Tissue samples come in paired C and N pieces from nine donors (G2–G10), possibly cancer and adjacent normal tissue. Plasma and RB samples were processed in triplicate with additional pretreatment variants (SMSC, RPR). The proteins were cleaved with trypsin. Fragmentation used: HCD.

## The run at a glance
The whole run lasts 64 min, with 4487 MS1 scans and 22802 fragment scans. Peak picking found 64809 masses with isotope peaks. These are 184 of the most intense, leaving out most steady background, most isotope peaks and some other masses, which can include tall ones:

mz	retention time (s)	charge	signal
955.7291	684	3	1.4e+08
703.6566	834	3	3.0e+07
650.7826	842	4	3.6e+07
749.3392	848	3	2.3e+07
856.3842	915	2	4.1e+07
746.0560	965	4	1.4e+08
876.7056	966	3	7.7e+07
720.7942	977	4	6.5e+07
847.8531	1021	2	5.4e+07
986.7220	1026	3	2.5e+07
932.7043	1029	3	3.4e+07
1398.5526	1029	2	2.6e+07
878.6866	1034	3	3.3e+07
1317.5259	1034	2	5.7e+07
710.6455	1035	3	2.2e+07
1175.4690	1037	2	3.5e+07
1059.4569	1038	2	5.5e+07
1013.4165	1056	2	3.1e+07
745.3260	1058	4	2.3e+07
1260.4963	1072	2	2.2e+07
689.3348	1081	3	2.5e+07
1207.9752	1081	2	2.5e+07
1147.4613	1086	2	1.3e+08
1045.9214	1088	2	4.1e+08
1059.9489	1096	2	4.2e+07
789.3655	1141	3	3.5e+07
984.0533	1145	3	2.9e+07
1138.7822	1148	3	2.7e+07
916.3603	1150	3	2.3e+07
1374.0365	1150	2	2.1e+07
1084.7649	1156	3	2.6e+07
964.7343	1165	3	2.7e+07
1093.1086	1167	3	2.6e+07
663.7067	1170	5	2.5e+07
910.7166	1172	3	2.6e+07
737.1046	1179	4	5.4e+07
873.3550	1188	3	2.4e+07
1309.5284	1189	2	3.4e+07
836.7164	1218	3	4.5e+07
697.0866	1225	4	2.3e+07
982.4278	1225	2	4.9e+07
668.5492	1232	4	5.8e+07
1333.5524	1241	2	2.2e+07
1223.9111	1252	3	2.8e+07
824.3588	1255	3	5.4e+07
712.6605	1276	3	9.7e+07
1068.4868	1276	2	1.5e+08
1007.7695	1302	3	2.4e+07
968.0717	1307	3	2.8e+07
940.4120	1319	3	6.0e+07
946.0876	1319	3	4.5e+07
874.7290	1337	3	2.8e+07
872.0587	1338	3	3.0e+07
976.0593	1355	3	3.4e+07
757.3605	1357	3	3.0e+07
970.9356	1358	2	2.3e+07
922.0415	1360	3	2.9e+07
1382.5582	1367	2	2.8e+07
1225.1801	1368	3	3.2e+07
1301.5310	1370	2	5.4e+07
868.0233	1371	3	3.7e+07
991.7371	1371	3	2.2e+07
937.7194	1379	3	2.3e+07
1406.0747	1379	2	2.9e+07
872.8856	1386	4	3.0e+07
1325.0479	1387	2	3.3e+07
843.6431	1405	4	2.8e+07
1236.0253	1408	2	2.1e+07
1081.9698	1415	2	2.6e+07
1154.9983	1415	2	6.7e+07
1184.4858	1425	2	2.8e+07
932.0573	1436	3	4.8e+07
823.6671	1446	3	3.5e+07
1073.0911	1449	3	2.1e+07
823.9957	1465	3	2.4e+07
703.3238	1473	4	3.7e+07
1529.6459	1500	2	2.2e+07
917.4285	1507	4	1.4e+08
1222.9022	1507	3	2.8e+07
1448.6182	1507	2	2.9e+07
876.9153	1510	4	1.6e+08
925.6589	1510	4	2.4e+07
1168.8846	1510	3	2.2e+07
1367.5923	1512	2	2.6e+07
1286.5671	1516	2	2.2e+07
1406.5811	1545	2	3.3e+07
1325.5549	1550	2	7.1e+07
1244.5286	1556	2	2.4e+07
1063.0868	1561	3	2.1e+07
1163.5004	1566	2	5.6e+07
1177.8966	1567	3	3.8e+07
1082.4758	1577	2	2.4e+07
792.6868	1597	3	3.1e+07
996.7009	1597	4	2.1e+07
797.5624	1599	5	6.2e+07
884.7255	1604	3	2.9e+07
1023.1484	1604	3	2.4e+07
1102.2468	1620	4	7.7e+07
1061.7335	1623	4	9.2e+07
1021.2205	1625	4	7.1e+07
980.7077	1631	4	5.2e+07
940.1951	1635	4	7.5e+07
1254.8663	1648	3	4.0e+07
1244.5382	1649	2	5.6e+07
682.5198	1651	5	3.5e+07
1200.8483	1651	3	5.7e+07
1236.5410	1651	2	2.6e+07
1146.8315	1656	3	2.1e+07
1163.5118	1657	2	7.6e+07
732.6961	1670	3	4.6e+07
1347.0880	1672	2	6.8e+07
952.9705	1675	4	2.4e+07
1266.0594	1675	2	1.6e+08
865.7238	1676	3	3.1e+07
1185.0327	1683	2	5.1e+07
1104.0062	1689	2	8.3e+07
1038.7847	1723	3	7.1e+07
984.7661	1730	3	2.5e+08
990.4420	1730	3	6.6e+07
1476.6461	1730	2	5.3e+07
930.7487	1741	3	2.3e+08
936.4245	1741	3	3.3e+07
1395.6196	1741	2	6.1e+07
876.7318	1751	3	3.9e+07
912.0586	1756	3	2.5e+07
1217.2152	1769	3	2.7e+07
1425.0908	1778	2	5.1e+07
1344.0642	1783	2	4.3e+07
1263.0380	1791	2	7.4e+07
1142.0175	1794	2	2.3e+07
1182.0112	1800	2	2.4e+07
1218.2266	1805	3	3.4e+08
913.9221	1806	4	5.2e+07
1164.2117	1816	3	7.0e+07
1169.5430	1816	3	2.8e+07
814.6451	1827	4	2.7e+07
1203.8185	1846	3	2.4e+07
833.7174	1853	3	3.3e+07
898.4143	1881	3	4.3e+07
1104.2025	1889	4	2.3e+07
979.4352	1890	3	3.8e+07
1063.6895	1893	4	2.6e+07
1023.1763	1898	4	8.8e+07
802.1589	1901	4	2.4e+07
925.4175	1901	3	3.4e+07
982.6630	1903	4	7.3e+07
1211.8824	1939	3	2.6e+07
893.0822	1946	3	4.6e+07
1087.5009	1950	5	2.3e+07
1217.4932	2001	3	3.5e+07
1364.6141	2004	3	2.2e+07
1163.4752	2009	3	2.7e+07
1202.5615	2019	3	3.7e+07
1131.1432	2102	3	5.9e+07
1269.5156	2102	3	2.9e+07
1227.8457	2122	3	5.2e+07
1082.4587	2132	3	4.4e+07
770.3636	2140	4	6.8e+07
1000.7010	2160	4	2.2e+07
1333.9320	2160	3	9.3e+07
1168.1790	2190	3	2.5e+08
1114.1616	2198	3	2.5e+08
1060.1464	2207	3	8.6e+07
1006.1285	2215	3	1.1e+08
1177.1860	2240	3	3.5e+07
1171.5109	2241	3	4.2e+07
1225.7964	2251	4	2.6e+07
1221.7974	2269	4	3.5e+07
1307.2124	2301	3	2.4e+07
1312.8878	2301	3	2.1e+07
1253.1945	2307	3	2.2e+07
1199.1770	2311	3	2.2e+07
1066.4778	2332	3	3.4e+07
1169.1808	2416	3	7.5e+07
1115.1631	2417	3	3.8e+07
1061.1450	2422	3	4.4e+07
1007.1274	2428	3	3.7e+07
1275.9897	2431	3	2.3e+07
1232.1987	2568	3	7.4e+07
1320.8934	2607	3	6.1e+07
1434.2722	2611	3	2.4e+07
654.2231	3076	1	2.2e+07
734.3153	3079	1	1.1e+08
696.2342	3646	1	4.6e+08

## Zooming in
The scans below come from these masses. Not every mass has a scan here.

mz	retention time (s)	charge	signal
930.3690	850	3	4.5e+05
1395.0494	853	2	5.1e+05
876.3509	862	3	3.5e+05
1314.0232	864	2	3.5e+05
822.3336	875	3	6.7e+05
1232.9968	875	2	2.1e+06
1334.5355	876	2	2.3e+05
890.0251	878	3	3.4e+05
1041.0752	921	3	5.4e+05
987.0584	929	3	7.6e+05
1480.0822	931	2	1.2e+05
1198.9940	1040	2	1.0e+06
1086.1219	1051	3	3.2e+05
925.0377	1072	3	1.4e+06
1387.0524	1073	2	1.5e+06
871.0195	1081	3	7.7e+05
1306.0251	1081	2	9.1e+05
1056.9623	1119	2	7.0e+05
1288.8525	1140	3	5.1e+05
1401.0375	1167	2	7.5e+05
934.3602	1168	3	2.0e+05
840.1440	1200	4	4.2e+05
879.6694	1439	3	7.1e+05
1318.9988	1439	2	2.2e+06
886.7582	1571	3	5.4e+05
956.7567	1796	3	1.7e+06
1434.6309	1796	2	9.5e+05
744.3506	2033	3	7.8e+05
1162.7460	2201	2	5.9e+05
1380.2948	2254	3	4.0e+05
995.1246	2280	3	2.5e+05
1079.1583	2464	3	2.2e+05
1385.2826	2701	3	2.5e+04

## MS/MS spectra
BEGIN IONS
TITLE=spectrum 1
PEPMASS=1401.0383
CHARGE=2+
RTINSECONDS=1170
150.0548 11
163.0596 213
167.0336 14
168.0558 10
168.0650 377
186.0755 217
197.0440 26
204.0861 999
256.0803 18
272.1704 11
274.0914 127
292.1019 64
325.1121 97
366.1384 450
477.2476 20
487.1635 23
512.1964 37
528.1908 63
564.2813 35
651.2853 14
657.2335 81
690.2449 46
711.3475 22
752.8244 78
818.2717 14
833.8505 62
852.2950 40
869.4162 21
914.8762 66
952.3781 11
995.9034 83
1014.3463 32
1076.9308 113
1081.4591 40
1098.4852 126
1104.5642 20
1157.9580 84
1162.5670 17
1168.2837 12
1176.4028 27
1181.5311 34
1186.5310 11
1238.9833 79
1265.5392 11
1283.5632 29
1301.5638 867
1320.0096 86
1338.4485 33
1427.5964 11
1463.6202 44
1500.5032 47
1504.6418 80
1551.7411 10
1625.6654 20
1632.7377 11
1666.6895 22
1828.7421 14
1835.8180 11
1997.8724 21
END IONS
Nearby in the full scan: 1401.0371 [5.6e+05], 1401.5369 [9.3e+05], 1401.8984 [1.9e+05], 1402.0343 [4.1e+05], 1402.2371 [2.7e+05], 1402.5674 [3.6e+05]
Proposed peptide: DNGTFSC[Carbamidomethyl]AVK plus an N-glycan near 1703 Da; its composition is open
Confidence: 90%
Next best: none
Peak assignments: 204.09: HexNAc oxonium | 1301.56: Y1+ | 366.14: HexHexNAc oxonium | 168.07: HexNAc-2H2O oxonium | 186.08: HexNAc-H2O oxonium | 1098.49: Y0+ | 995.90: Y5++ | 1504.64: Y2+ | 752.82: Y2++ | 914.88: Y4++ | 528.19: Hex2HexNAc oxonium | 833.85: Y3++ | 564.28: y(5)+ | 711.35: y(6)+ | 1666.69: Y3+ | 869.42: y(8)+ | 477.25: y(4)+ | 1828.74: Y4+ | 651.29: Y1++ | 952.38: b(9)+

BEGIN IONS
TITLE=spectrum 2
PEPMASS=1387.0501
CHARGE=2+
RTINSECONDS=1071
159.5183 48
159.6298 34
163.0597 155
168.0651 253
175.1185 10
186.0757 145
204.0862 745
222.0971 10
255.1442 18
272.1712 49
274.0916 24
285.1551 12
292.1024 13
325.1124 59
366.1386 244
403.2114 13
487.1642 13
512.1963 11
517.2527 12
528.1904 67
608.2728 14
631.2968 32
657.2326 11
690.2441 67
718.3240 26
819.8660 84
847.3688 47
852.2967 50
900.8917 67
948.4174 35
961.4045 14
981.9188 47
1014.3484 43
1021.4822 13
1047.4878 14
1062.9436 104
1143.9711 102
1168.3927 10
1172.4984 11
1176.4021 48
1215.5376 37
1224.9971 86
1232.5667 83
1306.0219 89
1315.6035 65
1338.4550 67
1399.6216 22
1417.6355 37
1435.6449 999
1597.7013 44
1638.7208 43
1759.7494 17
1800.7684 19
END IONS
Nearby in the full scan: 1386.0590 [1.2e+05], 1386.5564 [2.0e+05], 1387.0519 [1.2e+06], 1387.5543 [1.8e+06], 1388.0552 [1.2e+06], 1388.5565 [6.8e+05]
Proposed peptide: ANVTSENNMPR with an N-glycan of about 1541 Da, composition not settled
Confidence: 90%
Next best: none
Peak assignments: 1435.64: Y1+ | 204.09: HexNAc oxonium | 168.07: HexNAc-2H2O oxonium | 366.14: HexHexNAc oxonium | 186.08: HexNAc-H2O oxonium | 1062.94: Y5++ | 819.87: Y2++ | 1232.57: Y0+ | 528.19: Hex2HexNAc oxonium | 900.89: Y3++ | 272.17: y(2)+ | 847.37: y(7)+ | 981.92: Y4++ | 1638.72: Y2+ | 948.42: y(8)+ | 631.30: y(5)+ | 718.32: Y1++ | 1800.77: Y3+ | 255.14: y(2)-NH3+ | 1047.49: y(9)+ | 961.40: b(9)+ | 403.21: y(3)+ | 285.16: b(3)+ | 517.25: y(4)+ | 175.12: y(1)+

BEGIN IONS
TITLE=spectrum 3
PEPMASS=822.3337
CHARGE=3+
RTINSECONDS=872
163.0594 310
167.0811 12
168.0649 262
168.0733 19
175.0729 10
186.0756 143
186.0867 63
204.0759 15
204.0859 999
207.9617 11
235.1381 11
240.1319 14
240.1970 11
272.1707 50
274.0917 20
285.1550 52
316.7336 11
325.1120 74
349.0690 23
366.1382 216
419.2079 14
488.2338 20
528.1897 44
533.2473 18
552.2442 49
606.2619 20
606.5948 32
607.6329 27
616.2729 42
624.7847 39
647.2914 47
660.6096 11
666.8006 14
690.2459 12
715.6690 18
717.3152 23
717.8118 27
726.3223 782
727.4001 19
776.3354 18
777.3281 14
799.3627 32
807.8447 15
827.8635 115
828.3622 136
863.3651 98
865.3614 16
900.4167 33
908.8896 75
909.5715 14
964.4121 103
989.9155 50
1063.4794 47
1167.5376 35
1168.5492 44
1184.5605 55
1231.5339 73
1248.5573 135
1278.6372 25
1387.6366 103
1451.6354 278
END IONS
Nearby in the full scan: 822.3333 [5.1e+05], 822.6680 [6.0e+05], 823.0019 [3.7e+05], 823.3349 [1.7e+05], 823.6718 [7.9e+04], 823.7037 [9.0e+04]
Proposed peptide: ANVTSENNM[Oxidation]PR, glycosylated (about 1216 Da of glycan, composition uncertain)
Confidence: 90%
Next best: none
Peak assignments: 204.09: HexNAc oxonium | 726.32: Y1++ | 1451.64: Y1+ | 168.06: HexNAc-2H2O oxonium | 366.14: HexHexNAc oxonium | 186.08: HexNAc-H2O oxonium | 828.36: Y2++ iso1 | 1248.56: Y0+ | 827.86: Y2++ | 964.41: y(8)+ | 863.37: y(7)+ | 908.89: Y3++ | 186.09: b(2)+ | 285.16: b(3)+ | 989.92: Y4++ | 272.17: y(2)+ | 552.24: Y2+++ | 647.29: y(5)+ | 1063.48: y(9)+ | 528.19: Hex2HexNAc oxonium | 624.78: Y0++ | 900.42: y(8)-CH4SO+ | 799.36: y(7)-CH4SO+ | 606.59: Y3+++ iso1 | 606.26: Y3+++ | 533.25: y(4)+ | 776.34: y(6)+ | 419.21: y(3)+

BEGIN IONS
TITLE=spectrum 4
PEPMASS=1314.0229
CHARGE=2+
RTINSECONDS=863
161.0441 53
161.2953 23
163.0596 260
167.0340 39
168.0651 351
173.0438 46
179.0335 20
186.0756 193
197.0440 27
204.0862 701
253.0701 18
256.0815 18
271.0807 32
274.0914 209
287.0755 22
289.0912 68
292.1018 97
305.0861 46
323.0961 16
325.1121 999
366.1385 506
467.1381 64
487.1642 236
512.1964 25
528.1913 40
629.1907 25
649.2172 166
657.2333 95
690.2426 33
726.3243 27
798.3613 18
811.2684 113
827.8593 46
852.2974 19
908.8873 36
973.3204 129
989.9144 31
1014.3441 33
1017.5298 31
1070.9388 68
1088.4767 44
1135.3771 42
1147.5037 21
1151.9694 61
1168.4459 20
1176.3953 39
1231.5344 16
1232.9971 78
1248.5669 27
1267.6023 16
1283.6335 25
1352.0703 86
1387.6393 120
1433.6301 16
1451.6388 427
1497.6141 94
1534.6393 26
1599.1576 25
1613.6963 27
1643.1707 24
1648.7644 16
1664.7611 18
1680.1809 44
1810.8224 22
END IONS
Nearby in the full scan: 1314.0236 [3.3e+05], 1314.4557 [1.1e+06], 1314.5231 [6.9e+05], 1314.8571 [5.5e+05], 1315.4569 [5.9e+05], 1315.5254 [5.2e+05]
Proposed peptide: unidentified

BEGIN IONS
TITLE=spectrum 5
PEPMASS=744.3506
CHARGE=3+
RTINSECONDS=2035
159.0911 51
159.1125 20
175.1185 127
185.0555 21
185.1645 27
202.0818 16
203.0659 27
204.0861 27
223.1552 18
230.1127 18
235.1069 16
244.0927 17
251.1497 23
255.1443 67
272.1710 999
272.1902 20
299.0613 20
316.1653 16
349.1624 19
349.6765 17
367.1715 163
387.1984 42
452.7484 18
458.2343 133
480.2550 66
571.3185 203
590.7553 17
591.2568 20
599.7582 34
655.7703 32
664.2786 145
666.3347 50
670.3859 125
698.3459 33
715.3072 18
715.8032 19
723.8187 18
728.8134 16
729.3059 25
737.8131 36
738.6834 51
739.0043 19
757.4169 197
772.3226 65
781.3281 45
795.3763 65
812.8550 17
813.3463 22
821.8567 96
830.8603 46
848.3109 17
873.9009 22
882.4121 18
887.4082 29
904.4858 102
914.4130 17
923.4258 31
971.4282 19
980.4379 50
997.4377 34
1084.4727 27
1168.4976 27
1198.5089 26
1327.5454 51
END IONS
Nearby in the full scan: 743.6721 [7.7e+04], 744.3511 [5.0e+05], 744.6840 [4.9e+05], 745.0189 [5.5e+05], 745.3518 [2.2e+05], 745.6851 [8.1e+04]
Proposed peptide: TQHIWESDSNEFSVIADPR
Confidence: 99%
Next best: none
Peak assignments: 272.17: y(2)+ | 571.32: y(5)+ | 757.42: y(7)+ | 367.17: b(3)+ | 664.28: b(11)++ | 458.23: y(4)+ | 175.12: y(1)+ | 670.39: y(6)+ | 904.49: y(8)+ | 821.86: b(14)-H2O++ | 255.14: y(2)-NH3+ | 480.26: b(4)+ | 795.38: b(6)+ | 772.32: b(13)-H2O++ | 159.09: immonium W | 1327.55: b(11)+ | 666.33: b(5)+ | 980.44: b(17)++ | 830.86: b(14)++ | 781.33: b(13)++ | 387.20: y(3)+ | 737.81: b(12)++ | 599.76: b(10)++ | 997.44: b(8)+ | 655.77: b(11)-NH3++ | 887.41: b(15)++ | 1084.47: b(9)+ | 203.07: int(SD) | 1198.51: b(10)+ | 729.31: b(12)-NH3++ | 251.15: int(HI) | 185.06: int(SD-H2O) | 591.26: b(10)-H2O++ iso1 | 971.43: b(17)-H2O++ | 349.16: b(3)-H2O+ | 223.16: int(HI-CO) | 882.41: b(7)+ | 230.11: b(2)+ | 452.75: y(8)++ | 244.09: int(NE) | 590.76: b(10)-H2O++ | 914.41: b(16)-NH3++ | 235.11: int(FS) | 202.08: int(SN) | 728.81: b(12)-H2O++

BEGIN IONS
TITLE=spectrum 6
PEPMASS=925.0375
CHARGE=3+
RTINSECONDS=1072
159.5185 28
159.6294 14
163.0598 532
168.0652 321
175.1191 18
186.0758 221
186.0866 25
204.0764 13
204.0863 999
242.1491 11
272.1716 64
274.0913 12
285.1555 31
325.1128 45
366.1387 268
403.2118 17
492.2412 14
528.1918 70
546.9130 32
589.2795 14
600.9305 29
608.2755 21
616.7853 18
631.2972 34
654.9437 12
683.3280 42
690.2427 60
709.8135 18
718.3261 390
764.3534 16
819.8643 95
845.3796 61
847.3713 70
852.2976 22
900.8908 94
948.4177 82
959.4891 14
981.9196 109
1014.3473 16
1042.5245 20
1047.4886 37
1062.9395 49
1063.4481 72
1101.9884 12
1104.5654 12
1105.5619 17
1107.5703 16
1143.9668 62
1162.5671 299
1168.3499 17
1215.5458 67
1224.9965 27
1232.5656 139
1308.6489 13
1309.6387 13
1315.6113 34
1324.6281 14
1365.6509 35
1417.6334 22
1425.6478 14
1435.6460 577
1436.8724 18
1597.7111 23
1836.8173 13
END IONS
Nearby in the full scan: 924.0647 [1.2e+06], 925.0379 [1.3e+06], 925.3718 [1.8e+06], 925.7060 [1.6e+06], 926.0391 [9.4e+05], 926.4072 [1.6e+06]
Proposed peptide: AN[Glycan:HexNAc2Hex7]VTSENNMPR
Confidence: 90%
Next best: none
Peak assignments: 204.09: HexNAc oxonium | 1435.65: Y1+ | 718.33: Y1++ | 168.07: HexNAc-2H2O oxonium | 366.14: HexHexNAc oxonium | 186.08: HexNAc-H2O oxonium | 1232.57: Y0+ | 981.92: Y4++ | 819.86: Y2++ | 900.89: Y3++ | 948.42: y(8)+ | 1063.45: Y5++ iso1 | 528.19: Hex2HexNAc oxonium | 847.37: y(7)+ | 272.17: y(2)+ | 1062.94: Y5++ | 1047.49: y(9)+ | 631.30: y(5)+ | 546.91: Y2+++ | 285.16: b(3)+ | 600.93: Y3+++ | 186.09: b(2)+ | 175.12: y(1)+ | 616.79: Y0++ | 403.21: y(3)+ | 654.94: Y4+++

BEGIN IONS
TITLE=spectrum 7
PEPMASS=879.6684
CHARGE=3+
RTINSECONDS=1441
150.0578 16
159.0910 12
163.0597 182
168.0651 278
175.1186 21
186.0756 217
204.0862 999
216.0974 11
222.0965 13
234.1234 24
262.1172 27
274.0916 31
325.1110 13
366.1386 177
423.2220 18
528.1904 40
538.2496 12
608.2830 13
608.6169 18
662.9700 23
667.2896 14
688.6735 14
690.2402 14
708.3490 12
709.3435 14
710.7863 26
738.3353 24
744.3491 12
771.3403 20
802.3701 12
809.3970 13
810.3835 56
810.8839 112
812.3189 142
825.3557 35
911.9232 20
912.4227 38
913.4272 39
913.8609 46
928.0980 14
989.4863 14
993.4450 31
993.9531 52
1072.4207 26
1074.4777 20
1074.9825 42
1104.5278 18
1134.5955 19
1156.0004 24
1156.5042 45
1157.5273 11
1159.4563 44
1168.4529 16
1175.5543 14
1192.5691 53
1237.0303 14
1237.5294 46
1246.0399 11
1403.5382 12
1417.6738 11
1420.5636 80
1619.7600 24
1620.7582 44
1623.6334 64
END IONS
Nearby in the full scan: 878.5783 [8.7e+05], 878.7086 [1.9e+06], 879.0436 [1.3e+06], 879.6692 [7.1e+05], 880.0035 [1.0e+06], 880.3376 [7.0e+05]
Proposed peptide: NFSSC[Carbamidomethyl]SAEDFEK plus an N-glycan near 1216 Da; its composition is open
Confidence: 90%
Next best: none
Peak assignments: 204.09: HexNAc oxonium | 168.07: HexNAc-2H2O oxonium | 186.08: HexNAc-H2O oxonium | 366.14: HexHexNAc oxonium | 812.32: Y1++ | 1420.56: Y0+ | 1623.63: Y1+ | 913.86: Y2++ | 1159.46: y(10)+ | 528.19: Hex2HexNAc oxonium | 825.36: y(7)+ | 262.12: b(2)+ | 1072.42: y(9)+ | 710.79: Y0++ | 738.34: y(6)+ | 234.12: a(2)+ | 423.22: y(3)+ | 667.29: y(5)+ | 538.25: y(4)+

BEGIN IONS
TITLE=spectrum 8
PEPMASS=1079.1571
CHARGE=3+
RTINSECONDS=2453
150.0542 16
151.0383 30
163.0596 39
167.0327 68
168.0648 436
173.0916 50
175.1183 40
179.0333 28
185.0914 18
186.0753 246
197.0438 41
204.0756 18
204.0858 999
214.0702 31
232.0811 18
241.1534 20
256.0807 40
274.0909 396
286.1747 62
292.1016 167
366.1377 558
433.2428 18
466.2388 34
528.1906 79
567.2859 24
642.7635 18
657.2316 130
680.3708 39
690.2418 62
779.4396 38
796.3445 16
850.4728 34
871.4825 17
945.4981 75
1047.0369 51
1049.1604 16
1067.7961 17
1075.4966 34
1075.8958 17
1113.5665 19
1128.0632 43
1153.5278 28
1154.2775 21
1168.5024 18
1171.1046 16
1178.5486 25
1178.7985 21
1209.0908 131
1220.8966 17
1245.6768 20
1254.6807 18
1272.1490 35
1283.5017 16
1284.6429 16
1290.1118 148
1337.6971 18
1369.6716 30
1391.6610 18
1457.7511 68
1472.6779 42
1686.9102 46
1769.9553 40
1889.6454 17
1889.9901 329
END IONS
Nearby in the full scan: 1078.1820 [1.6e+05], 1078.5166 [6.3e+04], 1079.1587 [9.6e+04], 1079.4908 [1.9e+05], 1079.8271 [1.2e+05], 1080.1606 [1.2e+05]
Proposed peptide: TALFPDLLAQGN[Glycan:HexNAc3Hex4NeuAc1]ASLR
Confidence: 90%
Next best: none
Peak assignments: 204.09: HexNAc oxonium | 366.14: HexHexNAc oxonium | 168.06: HexNAc-2H2O oxonium | 274.09: NeuAc-H2O oxonium | 1889.99: Y1+ | 186.08: HexNAc-H2O oxonium | 292.10: NeuAc oxonium | 1290.11: Y5++ | 1209.09: Y4++ | 657.23: HexHexNAcNeuAc oxonium | 528.19: Hex2HexNAc oxonium | 945.50: Y1++ | 286.17: b(3)+ | 1047.04: Y2++ | 173.09: b(2)+ | 1686.91: Y0+ | 1128.06: Y3++ | 175.12: y(1)+ | 1254.68: y(12)+ | 433.24: b(4)+ | 871.48: b(8)+

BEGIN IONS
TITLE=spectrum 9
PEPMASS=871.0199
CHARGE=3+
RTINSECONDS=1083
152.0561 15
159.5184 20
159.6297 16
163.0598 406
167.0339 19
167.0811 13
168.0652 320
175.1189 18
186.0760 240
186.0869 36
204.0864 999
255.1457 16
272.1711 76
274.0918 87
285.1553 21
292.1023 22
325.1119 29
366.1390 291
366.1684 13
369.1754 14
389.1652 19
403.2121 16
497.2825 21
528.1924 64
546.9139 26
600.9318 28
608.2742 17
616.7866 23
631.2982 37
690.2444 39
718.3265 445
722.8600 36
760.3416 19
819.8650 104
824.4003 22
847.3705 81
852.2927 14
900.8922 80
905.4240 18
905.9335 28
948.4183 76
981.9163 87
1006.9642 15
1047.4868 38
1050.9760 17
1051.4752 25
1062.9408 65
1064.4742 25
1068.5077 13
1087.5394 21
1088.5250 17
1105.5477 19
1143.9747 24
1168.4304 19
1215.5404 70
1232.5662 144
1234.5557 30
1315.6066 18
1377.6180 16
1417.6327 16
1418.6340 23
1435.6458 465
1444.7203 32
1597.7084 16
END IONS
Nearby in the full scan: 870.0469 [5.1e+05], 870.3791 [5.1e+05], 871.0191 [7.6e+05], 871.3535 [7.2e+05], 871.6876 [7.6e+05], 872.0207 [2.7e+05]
Proposed peptide: ANVTSENNMPR with an N-glycan of about 1378 Da, composition not settled
Confidence: 90%
Next best: none
Peak assignments: 204.09: HexNAc oxonium | 1435.65: Y1+ | 718.33: Y1++ | 168.07: HexNAc-2H2O oxonium | 366.14: HexHexNAc oxonium | 186.08: HexNAc-H2O oxonium | 1232.57: Y0+ | 819.87: Y2++ | 981.92: Y4++ | 847.37: y(7)+ | 900.89: Y3++ | 948.42: y(8)+ | 272.17: y(2)+ | 1062.94: Y5++ | 528.19: Hex2HexNAc oxonium | 1047.49: y(9)+ | 631.30: y(5)+ | 186.09: b(2)+ | 600.93: Y3+++ | 546.91: Y2+++ | 616.79: Y0++ | 285.16: b(3)+ | 760.34: y(6)+ | 175.12: y(1)+ | 255.15: y(2)-NH3+ | 403.21: y(3)+ | 369.18: b(4)-NH3+

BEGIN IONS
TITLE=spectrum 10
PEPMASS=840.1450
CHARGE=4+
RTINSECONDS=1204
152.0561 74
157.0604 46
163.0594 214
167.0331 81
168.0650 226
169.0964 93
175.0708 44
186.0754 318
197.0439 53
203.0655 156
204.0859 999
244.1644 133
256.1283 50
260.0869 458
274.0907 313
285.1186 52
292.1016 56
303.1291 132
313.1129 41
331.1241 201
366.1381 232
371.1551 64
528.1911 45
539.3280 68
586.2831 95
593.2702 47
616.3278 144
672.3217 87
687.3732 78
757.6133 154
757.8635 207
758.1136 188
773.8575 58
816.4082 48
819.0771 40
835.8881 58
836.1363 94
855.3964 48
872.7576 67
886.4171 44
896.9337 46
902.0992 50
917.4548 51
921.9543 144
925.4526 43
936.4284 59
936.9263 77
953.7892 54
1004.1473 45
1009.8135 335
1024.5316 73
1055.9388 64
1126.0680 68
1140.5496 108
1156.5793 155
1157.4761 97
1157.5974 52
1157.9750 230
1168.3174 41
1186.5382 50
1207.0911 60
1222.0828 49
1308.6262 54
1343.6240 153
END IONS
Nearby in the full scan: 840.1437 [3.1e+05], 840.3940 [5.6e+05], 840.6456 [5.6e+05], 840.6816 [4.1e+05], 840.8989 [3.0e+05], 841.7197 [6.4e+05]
Proposed peptide: SDGAPASDSKPGSSEAAPSSK[Carbamidomethyl]ETPAATEAPSSTPK
Confidence: 25%
Next best: SDGAPASDSKPGSSEAAPSSKE[Carbamidomethyl]TPAATEAPSSTPK, 10%
Peak assignments (first sequence): 260.09: b(3)+ | 1009.81: y(31)+++ | 331.12: b(4)+ | 203.07: b(2)+ | 1156.58: y(12)+ | 616.33: y(6)+ | 921.95: y(18)++ | 244.16: y(2)+ | 303.13: a(4)+ | 586.28: int(PSSK[Carbamidomethyl]E) | 836.14: precursor-NH3++++ iso1 | 371.16: int(PASD) | 835.89: precursor-NH3++++ | 953.79: y(29)+++ | 917.45: y(9)+ | 256.13: int(PAS) | 816.41: y(8)+ | 175.07: a(2)+ | 313.11: b(4)-H2O+

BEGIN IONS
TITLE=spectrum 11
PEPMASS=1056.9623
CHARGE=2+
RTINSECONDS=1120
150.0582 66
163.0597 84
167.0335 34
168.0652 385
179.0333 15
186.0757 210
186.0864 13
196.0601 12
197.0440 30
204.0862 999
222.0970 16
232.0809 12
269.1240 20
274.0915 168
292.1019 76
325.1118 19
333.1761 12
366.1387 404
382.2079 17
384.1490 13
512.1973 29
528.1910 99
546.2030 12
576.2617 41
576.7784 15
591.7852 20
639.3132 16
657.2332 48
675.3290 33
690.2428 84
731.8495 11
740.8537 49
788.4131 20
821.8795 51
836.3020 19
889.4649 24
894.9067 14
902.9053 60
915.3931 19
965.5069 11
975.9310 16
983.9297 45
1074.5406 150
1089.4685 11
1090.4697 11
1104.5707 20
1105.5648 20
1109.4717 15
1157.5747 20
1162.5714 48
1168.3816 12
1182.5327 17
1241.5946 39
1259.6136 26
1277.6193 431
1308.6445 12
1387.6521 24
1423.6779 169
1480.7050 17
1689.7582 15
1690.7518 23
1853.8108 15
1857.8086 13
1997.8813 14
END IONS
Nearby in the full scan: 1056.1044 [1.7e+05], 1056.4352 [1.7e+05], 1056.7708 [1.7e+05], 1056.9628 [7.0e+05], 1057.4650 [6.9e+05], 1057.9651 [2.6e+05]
Proposed peptide: NATLVNEADK, glycosylated (about 1038 Da of glycan, composition uncertain)
Confidence: 90%
Next best: none
Peak assignments: 204.09: HexNAc oxonium | 1277.62: Y1+ | 366.14: HexHexNAc oxonium | 168.07: HexNAc-2H2O oxonium | 186.08: HexNAc-H2O oxonium | 1423.68: Y1+Fuc+ | 1074.54: Y0+ | 528.19: Hex2HexNAc oxonium | 902.91: Y4++ | 821.88: Y3++ | 740.85: Y2++ | 983.93: Y5++ | 576.26: y(5)+ | 675.33: y(6)+ | 512.20: HexHexNAcFuc oxonium | 889.46: y(8)+ | 269.12: b(3)-H2O+ | 788.41: y(7)+ | 382.21: b(4)-H2O+ | 1480.71: Y2+ | 639.31: Y1++ | 186.09: b(2)+ | 333.18: y(3)+

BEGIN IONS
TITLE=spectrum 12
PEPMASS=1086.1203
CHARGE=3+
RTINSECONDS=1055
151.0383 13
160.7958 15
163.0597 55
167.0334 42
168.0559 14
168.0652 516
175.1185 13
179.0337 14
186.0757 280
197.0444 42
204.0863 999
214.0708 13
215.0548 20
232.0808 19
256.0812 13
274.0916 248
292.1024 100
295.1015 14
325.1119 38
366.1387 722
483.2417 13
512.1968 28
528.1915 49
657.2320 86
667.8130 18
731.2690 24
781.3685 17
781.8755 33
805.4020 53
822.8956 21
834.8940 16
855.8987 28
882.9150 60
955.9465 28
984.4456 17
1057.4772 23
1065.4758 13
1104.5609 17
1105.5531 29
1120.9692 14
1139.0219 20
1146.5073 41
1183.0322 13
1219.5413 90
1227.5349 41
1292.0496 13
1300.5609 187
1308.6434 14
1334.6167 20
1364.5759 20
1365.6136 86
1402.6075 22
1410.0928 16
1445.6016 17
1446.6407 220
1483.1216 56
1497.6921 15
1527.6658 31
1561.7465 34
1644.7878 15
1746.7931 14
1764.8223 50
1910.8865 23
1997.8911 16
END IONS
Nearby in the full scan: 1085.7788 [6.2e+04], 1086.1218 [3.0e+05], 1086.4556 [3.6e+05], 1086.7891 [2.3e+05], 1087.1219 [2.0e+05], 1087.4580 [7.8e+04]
Proposed peptide: N[Glycan:HexNAc3Hex4Fuc1NeuAc1]ISQENAPGPAHNGR
Confidence: 90%
Next best: none
Peak assignments: 204.09: HexNAc oxonium | 366.14: HexHexNAc oxonium | 168.07: HexNAc-2H2O oxonium | 186.08: HexNAc-H2O oxonium | 274.09: NeuAc-H2O oxonium | 292.10: NeuAc oxonium | 657.23: HexHexNAcNeuAc oxonium | 882.92: Y1++ | 805.40: y(8)+ | 1764.82: Y1+ | 528.19: Hex2HexNAc oxonium | 1146.51: Y4++ | 1227.53: Y5++ | 1561.75: Y0+ | 955.95: Y1+Fuc++ | 512.20: HexHexNAcFuc oxonium | 1057.48: Y2+Fuc++ | 1910.89: Y1+Fuc+ | 1334.62: y(13)+ | 667.81: y(13)++ | 984.45: Y2++ | 781.37: Y0++ | 175.12: y(1)+ | 1065.48: Y3++ | 483.24: y(4)+

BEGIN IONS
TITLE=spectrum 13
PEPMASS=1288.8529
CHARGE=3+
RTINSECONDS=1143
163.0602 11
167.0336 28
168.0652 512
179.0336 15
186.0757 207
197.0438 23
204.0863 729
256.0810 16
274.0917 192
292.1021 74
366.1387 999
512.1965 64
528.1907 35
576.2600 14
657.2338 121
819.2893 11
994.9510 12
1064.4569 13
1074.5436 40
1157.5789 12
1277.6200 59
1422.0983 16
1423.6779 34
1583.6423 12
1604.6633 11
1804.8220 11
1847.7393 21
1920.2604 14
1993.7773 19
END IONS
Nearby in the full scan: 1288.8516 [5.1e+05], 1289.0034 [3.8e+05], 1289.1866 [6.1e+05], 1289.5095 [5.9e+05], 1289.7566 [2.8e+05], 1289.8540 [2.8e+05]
Proposed peptide: not identified

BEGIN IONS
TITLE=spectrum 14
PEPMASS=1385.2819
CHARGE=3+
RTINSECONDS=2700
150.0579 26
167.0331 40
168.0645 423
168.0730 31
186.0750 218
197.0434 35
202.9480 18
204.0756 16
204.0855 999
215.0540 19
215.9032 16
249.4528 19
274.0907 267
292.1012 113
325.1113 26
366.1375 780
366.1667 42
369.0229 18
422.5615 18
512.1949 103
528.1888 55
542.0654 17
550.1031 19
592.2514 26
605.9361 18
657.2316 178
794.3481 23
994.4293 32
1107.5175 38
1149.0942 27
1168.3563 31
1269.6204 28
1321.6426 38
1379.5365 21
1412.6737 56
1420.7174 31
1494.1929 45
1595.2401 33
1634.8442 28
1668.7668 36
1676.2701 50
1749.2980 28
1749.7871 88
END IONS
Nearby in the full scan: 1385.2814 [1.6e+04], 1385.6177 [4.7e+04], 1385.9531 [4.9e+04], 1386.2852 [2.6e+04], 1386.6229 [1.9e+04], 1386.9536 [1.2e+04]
Proposed peptide: FVN[Glycan:HexNAc4Hex5Fuc1NeuAc1]VTIVTILAETTSDNEK
Confidence: 90%
Next best: none
Peak assignments: 204.09: HexNAc oxonium | 366.14: HexHexNAc oxonium | 168.06: HexNAc-2H2O oxonium | 274.09: NeuAc-H2O oxonium | 186.08: HexNAc-H2O oxonium | 657.23: HexHexNAcNeuAc oxonium | 292.10: NeuAc oxonium | 512.19: HexHexNAcFuc oxonium | 1412.67: Y4++ | 528.19: Hex2HexNAc oxonium | 1321.64: y(12)+ | 1107.52: y(10)+ | 994.43: y(9)+ | 1420.72: y(13)+ | 1634.84: y(15)+ | 1149.09: Y1++ | 592.25: y(5)+ | 794.35: y(7)+

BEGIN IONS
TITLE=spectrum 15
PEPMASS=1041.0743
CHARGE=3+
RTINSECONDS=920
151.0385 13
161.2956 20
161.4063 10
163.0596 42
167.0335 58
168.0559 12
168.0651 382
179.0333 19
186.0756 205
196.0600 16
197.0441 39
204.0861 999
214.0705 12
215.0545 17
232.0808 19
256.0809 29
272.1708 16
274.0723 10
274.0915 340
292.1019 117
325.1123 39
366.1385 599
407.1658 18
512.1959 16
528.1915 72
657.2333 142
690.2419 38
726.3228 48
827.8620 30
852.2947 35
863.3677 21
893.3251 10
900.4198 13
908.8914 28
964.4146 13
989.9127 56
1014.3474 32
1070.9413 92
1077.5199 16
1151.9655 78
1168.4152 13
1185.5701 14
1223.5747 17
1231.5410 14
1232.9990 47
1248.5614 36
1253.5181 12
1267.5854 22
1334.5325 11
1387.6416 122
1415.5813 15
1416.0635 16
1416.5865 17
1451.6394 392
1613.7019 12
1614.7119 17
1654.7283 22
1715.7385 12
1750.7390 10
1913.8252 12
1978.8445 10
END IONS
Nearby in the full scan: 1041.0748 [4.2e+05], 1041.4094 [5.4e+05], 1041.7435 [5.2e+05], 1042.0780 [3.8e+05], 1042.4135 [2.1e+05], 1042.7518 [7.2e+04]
Proposed peptide: ANVTSENNM[Oxidation]PR with an N-glycan of about 1873 Da, composition not settled
Confidence: 90%
Next best: none
Peak assignments: 204.09: HexNAc oxonium | 366.14: HexHexNAc oxonium | 1451.64: Y1+ | 168.07: HexNAc-2H2O oxonium | 274.09: NeuAc-H2O oxonium | 186.08: HexNAc-H2O oxonium | 657.23: HexHexNAcNeuAc oxonium | 292.10: NeuAc oxonium | 1070.94: Y5++ | 528.19: Hex2HexNAc oxonium | 989.91: Y4++ | 726.32: Y1++ | 1248.56: Y0+ | 827.86: Y2++ | 908.89: Y3++ | 1654.73: Y2+ | 863.37: y(7)+ | 272.17: y(2)+ | 964.41: y(8)+ | 900.42: y(8)-CH4SO+ | 1978.84: Y4+

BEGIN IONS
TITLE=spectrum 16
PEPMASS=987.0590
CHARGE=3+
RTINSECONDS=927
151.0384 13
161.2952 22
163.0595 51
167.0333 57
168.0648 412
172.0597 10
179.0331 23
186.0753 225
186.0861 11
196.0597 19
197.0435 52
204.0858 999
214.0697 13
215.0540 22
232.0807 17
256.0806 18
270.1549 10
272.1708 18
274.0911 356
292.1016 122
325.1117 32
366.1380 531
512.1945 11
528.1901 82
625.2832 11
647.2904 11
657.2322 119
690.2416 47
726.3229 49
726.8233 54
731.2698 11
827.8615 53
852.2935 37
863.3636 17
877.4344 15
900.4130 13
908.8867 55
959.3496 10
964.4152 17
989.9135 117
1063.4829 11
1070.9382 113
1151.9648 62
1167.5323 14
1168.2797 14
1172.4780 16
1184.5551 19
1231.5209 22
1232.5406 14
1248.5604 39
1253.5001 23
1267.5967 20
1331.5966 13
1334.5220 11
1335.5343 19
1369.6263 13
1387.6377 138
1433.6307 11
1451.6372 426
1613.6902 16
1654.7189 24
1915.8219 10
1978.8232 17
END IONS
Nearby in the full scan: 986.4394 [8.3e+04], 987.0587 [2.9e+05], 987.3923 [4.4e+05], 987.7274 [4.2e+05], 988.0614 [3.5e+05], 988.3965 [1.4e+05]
Proposed peptide: ANVTSENNM[Oxidation]PR, glycosylated (about 1711 Da of glycan, composition uncertain)
Confidence: 90%
Next best: none
Peak assignments: 204.09: HexNAc oxonium | 366.14: HexHexNAc oxonium | 1451.64: Y1+ | 168.06: HexNAc-2H2O oxonium | 274.09: NeuAc-H2O oxonium | 186.08: HexNAc-H2O oxonium | 292.10: NeuAc oxonium | 657.23: HexHexNAcNeuAc oxonium | 989.91: Y4++ | 1070.94: Y5++ | 528.19: Hex2HexNAc oxonium | 908.89: Y3++ | 726.82: Y1++ iso1 | 827.86: Y2++ | 726.32: Y1++ | 1248.56: Y0+ | 1654.72: Y2+ | 272.17: y(2)+ | 1978.82: Y4+ | 964.42: y(8)+ | 863.36: y(7)+ | 900.41: y(8)-CH4SO+ | 647.29: y(5)+ | 186.09: b(2)+ | 1063.48: y(9)+

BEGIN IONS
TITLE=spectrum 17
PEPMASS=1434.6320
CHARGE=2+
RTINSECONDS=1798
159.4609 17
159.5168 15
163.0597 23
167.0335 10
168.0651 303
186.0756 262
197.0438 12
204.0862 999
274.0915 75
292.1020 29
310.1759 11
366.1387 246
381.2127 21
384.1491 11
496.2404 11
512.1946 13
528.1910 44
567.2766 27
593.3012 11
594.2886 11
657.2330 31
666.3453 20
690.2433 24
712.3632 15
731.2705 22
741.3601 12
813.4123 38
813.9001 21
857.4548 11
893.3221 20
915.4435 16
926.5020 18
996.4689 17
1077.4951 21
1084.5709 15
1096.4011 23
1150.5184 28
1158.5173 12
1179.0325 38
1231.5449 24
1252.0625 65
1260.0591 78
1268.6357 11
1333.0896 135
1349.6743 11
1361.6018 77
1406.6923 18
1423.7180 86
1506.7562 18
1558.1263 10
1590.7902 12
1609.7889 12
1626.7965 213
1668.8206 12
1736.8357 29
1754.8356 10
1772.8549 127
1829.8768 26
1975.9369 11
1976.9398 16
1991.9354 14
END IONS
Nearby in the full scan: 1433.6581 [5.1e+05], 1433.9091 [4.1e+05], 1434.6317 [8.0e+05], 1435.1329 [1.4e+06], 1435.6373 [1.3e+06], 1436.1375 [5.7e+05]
Proposed peptide: AGPNGTLFVADAYK carrying about 1445 Da of N-glycan of unsettled composition
Confidence: 90%
Next best: none
Peak assignments: 204.09: HexNAc oxonium | 168.07: HexNAc-2H2O oxonium | 186.08: HexNAc-H2O oxonium | 366.14: HexHexNAc oxonium | 1626.80: Y1+ | 1772.85: Y1+Fuc+ | 1423.72: Y0+ | 528.19: Hex2HexNAc oxonium | 813.41: y(7)+ | 567.28: y(5)+ | 1829.88: Y2+ | 1077.50: Y4++ | 813.90: Y1++ | 381.21: y(3)+ | 666.35: y(6)+ | 926.50: y(8)+ | 996.47: Y3++ | 915.44: Y2++ | 1976.94: Y2+Fuc+ iso1 | 712.36: Y0++ | 1084.57: y(10)+ | 1991.94: Y3+ | 512.19: HexHexNAcFuc oxonium | 1158.52: Y5++ | 741.36: b(8)-NH3+ | 1975.94: Y2+Fuc+ | 593.30: b(7)-H2O+ | 496.24: y(4)+ | 310.18: y(2)+ | 857.45: b(9)+ | 594.29: b(7)-NH3+

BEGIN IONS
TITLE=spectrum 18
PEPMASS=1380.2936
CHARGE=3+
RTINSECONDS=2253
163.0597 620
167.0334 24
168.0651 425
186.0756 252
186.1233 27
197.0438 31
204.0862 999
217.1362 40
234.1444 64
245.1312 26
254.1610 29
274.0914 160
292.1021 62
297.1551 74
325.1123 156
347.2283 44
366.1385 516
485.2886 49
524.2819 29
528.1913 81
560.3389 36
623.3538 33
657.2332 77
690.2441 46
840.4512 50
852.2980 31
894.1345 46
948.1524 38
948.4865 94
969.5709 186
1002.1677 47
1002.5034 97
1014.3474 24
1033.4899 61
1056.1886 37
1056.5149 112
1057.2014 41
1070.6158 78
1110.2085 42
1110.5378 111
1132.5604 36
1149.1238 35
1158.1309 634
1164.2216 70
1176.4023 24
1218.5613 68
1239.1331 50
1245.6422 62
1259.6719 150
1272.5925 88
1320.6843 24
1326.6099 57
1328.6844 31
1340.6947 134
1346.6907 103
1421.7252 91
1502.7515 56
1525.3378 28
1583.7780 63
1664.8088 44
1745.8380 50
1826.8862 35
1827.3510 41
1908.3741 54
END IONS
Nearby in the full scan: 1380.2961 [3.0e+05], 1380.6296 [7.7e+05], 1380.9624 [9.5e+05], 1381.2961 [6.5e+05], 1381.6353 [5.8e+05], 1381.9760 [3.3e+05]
Proposed peptide: RPFNVTDVLTPAQLNVLSK plus an N-glycan near 2027 Da; its composition is open
Confidence: 90%
Next best: none
Peak assignments: 204.09: HexNAc oxonium | 1158.13: Y1++ | 366.14: HexHexNAc oxonium | 168.07: HexNAc-2H2O oxonium | 186.08: HexNAc-H2O oxonium | 969.57: y(9)+ | 1259.67: Y2++ | 1340.69: Y3++ | 1002.50: Y5+++ iso1 | 948.49: Y4+++ iso1 | 528.19: Hex2HexNAc oxonium | 1070.62: y(10)+ | 297.16: int(PAQ) | 234.14: y(2)+ | 1502.75: Y5++ | 485.29: y(9)++ | 1002.17: Y5+++ | 894.13: Y3+++ | 347.23: y(3)+ | 948.15: Y4+++ | 560.34: y(5)+ | 623.35: int(PAQLNV) | 524.28: int(PAQLN) | 254.16: b(2)+

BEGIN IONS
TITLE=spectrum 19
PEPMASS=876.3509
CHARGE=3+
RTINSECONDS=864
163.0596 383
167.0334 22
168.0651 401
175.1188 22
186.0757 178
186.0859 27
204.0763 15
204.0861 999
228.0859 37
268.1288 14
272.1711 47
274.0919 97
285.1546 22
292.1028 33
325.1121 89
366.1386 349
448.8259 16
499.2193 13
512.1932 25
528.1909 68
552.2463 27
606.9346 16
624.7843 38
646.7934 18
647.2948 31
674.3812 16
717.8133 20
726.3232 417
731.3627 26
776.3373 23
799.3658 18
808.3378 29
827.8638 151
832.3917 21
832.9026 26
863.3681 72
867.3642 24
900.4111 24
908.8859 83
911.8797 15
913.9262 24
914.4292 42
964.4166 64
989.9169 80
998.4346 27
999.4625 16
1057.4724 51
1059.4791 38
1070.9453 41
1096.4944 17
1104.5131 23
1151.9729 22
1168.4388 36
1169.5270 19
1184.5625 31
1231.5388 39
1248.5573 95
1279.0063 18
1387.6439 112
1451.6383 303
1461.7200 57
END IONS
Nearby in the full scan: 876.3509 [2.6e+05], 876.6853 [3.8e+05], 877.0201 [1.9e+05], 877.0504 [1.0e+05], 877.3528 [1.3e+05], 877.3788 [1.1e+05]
Proposed peptide: ANVTSENNM[Oxidation]PR with an N-glycan of about 1378 Da, composition not settled
Confidence: 90%
Next best: none
Peak assignments: 204.09: HexNAc oxonium | 726.32: Y1++ | 168.07: HexNAc-2H2O oxonium | 366.14: HexHexNAc oxonium | 1451.64: Y1+ | 186.08: HexNAc-H2O oxonium | 827.86: Y2++ | 1248.56: Y0+ | 908.89: Y3++ | 989.92: Y4++ | 863.37: y(7)+ | 528.19: Hex2HexNAc oxonium | 964.42: y(8)+ | 272.17: y(2)+ | 1070.95: Y5++ | 624.78: Y0++ | 647.29: y(5)+ | 552.25: Y2+++ | 186.09: b(2)+ | 900.41: y(8)-CH4SO+ | 776.34: y(6)+ | 175.12: y(1)+ | 285.15: b(3)+ | 799.37: y(7)-CH4SO+ | 268.13: b(3)-NH3+

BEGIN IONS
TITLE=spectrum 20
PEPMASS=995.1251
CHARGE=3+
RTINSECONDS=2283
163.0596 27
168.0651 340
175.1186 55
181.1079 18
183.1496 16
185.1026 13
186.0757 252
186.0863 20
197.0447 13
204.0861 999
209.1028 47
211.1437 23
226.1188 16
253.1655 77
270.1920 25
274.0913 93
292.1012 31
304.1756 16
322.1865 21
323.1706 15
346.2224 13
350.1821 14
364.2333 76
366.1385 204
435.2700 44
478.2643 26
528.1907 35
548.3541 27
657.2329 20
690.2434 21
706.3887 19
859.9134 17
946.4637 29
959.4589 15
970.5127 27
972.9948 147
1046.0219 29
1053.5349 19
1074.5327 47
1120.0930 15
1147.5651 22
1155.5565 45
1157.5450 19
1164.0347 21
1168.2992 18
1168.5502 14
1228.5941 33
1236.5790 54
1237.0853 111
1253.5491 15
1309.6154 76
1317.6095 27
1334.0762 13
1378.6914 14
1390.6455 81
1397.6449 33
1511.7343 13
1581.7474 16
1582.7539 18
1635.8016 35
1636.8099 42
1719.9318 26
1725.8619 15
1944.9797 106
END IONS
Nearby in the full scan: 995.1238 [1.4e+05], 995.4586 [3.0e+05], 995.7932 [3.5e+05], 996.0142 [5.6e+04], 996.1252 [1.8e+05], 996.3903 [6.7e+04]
Proposed peptide: LLHALGGDDFLGMLNR carrying about 1241 Da of N-glycan of unsettled composition
Confidence: 90%
Next best: none
Peak assignments: 204.09: HexNAc oxonium | 168.07: HexNAc-2H2O oxonium | 186.08: HexNAc-H2O oxonium | 366.14: HexHexNAc oxonium | 972.99: Y1++ | 1237.09: Y4++ iso1 | 1944.98: Y1+ | 364.23: b(3)+ | 175.12: y(1)+ | 1236.58: Y4++ | 1074.53: Y2++ | 209.10: int(HA) | 1155.56: Y3++ | 435.27: b(4)+ | 528.19: Hex2HexNAc oxonium | 1046.02: Y1+Fuc++ | 1317.61: Y5++ | 548.35: b(5)+ | 1147.57: Y2+Fuc++ | 322.19: int(LHA) | 181.11: int(HA-CO) | 346.22: b(3)-H2O+

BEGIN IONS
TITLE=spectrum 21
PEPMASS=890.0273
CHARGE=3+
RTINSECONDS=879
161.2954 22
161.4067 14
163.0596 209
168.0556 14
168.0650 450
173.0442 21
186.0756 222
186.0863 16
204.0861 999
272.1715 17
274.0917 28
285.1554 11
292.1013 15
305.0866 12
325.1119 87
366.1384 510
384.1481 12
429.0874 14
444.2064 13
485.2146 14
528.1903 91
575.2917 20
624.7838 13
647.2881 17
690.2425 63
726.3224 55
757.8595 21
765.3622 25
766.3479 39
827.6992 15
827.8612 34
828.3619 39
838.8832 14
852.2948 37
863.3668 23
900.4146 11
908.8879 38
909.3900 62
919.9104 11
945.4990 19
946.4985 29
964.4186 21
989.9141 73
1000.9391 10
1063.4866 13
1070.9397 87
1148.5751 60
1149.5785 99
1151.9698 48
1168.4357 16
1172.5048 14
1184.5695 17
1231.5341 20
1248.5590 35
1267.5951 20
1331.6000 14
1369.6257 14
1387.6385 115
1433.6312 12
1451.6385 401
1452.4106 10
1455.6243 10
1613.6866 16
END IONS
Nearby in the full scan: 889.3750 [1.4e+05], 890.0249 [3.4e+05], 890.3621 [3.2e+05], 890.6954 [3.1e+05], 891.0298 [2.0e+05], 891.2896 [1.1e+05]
Proposed peptide: ANVTSENNM[Oxidation]PR, glycosylated (about 1420 Da of glycan, composition uncertain)
Confidence: 90%
Next best: none
Peak assignments: 204.09: HexNAc oxonium | 366.14: HexHexNAc oxonium | 168.07: HexNAc-2H2O oxonium | 1451.64: Y1+ | 186.08: HexNAc-H2O oxonium | 528.19: Hex2HexNAc oxonium | 1070.94: Y5++ | 989.91: Y4++ | 909.39: Y3++ iso1 | 726.32: Y1++ | 828.36: Y2++ iso1 | 908.89: Y3++ | 1248.56: Y0+ | 827.86: Y2++ | 863.37: y(7)+ | 964.42: y(8)+ | 272.17: y(2)+ | 647.29: y(5)+ | 186.09: b(2)+ | 624.78: Y0++ | 1063.49: y(9)+ | 285.16: b(3)+ | 900.41: y(8)-CH4SO+

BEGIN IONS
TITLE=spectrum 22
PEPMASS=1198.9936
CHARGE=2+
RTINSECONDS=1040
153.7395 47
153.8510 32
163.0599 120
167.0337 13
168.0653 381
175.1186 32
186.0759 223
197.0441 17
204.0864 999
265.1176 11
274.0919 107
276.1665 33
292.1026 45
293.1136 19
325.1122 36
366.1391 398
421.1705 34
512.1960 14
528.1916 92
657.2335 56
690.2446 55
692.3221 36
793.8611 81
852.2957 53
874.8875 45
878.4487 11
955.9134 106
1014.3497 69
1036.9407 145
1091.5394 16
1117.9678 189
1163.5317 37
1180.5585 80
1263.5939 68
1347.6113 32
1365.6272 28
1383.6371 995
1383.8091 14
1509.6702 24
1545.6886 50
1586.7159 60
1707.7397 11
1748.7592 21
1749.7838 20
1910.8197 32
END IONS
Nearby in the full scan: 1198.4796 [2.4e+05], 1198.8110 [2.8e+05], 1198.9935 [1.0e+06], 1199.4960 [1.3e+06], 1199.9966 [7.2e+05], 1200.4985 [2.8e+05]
Proposed peptide: YEQLQNETR, glycosylated (about 1216 Da of glycan, composition uncertain)
Confidence: 90%
Next best: none
Peak assignments: 204.09: HexNAc oxonium | 1383.64: Y1+ | 366.14: HexHexNAc oxonium | 168.07: HexNAc-2H2O oxonium | 186.08: HexNAc-H2O oxonium | 1036.94: Y5++ | 955.91: Y4++ | 528.19: Hex2HexNAc oxonium | 793.86: Y2++ | 1180.56: Y0+ | 1586.72: Y2+ | 874.89: Y3++ | 692.32: Y1++ | 421.17: b(3)+ | 276.17: y(2)+ | 175.12: y(1)+ | 1910.82: Y4+ | 1748.76: Y3+ | 293.11: b(2)+ | 265.12: a(2)+

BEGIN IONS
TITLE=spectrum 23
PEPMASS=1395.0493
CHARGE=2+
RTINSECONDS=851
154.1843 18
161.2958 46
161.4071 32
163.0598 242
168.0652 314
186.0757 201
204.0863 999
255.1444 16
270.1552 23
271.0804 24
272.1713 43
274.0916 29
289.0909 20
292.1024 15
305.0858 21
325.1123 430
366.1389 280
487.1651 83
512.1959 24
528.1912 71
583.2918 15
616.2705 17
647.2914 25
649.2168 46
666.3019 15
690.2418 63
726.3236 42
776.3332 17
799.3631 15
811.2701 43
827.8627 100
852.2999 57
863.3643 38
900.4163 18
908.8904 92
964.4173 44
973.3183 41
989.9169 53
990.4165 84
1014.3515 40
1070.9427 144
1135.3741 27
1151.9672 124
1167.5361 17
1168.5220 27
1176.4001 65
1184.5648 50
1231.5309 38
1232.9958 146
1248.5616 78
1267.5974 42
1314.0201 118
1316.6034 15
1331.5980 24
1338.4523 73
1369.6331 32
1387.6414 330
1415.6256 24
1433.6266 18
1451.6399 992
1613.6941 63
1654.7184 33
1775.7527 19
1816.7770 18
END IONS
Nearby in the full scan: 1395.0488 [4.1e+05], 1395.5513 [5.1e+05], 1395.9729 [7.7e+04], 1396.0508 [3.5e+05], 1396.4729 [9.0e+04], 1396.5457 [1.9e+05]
Proposed peptide: ANVTSENNM[Oxidation]PR with an N-glycan of about 1541 Da, composition not settled
Confidence: 90%
Next best: none
Peak assignments: 204.09: HexNAc oxonium | 1451.64: Y1+ | 168.07: HexNAc-2H2O oxonium | 366.14: HexHexNAc oxonium | 186.08: HexNAc-H2O oxonium | 1070.94: Y5++ | 827.86: Y2++ | 908.89: Y3++ | 990.42: Y4++ iso1 | 1248.56: Y0+ | 528.19: Hex2HexNAc oxonium | 989.92: Y4++ | 964.42: y(8)+ | 272.17: y(2)+ | 726.32: Y1++ | 863.36: y(7)+ | 1654.72: Y2+ | 647.29: y(5)+ | 1816.78: Y3+ | 900.42: y(8)-CH4SO+ | 776.33: y(6)+ | 255.14: y(2)-NH3+ | 583.29: y(5)-CH4SO+ | 799.36: y(7)-CH4SO+

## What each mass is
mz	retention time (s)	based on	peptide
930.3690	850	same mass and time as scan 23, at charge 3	ANVTSENNM[Oxidation]PR, glycosylated (about 1541 Da of glycan, composition uncertain)
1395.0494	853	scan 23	ANVTSENNM[Oxidation]PR carrying about 1541 Da of N-glycan of unsettled composition
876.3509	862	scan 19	ANVTSENNM[Oxidation]PR with an N-glycan of about 1378 Da, composition not settled
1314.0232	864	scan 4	unassigned
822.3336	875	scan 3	ANVTSENNM[Oxidation]PR carrying about 1216 Da of N-glycan of unsettled composition
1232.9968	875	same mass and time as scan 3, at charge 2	ANVTSENNM[Oxidation]PR with an N-glycan of about 1216 Da, composition not settled
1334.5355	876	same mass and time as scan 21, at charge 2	ANVTSENNM[Oxidation]PR with an N-glycan of about 1420 Da, composition not settled
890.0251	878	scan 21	ANVTSENNM[Oxidation]PR with an N-glycan of about 1420 Da, composition not settled
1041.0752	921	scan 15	ANVTSENNM[Oxidation]PR with an N-glycan of about 1873 Da, composition not settled
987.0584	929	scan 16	ANVTSENNM[Oxidation]PR plus an N-glycan near 1711 Da; its composition is open
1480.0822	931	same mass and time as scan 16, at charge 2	ANVTSENNM[Oxidation]PR with an N-glycan of about 1711 Da, composition not settled
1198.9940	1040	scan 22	YEQLQNETR with an N-glycan of about 1216 Da, composition not settled
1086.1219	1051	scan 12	N[Glycan:HexNAc3Hex4Fuc1NeuAc1]ISQENAPGPAHNGR
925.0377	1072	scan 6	AN[Glycan:HexNAc2Hex7]VTSENNMPR
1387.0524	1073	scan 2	ANVTSENNMPR carrying about 1541 Da of N-glycan of unsettled composition
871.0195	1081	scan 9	ANVTSENNMPR, glycosylated (about 1378 Da of glycan, composition uncertain)
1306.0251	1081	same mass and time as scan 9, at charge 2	ANVTSENNMPR with an N-glycan of about 1378 Da, composition not settled
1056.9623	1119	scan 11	NATLVNEADK carrying about 1038 Da of N-glycan of unsettled composition
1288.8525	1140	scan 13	unassigned
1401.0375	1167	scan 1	DNGTFSC[Carbamidomethyl]AVK carrying about 1703 Da of N-glycan of unsettled composition
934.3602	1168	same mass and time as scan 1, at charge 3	DNGTFSC[Carbamidomethyl]AVK plus an N-glycan near 1703 Da; its composition is open
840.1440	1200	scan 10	SDGAPASDSKPGSSEAAPSSK[Carbamidomethyl]ETPAATEAPSSTPK (only a guess)
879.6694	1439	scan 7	NFSSC[Carbamidomethyl]SAEDFEK, glycosylated (about 1216 Da of glycan, composition uncertain)
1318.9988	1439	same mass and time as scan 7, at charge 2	NFSSC[Carbamidomethyl]SAEDFEK with an N-glycan of about 1216 Da, composition not settled
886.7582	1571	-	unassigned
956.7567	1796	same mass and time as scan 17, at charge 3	AGPNGTLFVADAYK carrying about 1445 Da of N-glycan of unsettled composition
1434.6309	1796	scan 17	AGPNGTLFVADAYK carrying about 1445 Da of N-glycan of unsettled composition
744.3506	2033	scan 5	TQHIWESDSNEFSVIADPR
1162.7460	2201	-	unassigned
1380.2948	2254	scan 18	RPFNVTDVLTPAQLNVLSK plus an N-glycan near 2027 Da; its composition is open
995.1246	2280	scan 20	LLHALGGDDFLGMLNR carrying about 1241 Da of N-glycan of unsettled composition
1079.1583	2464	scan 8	TALFPDLLAQGN[Glycan:HexNAc3Hex4NeuAc1]ASLR
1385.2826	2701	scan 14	FVN[Glycan:HexNAc4Hex5Fuc1NeuAc1]VTIVTILAETTSDNEK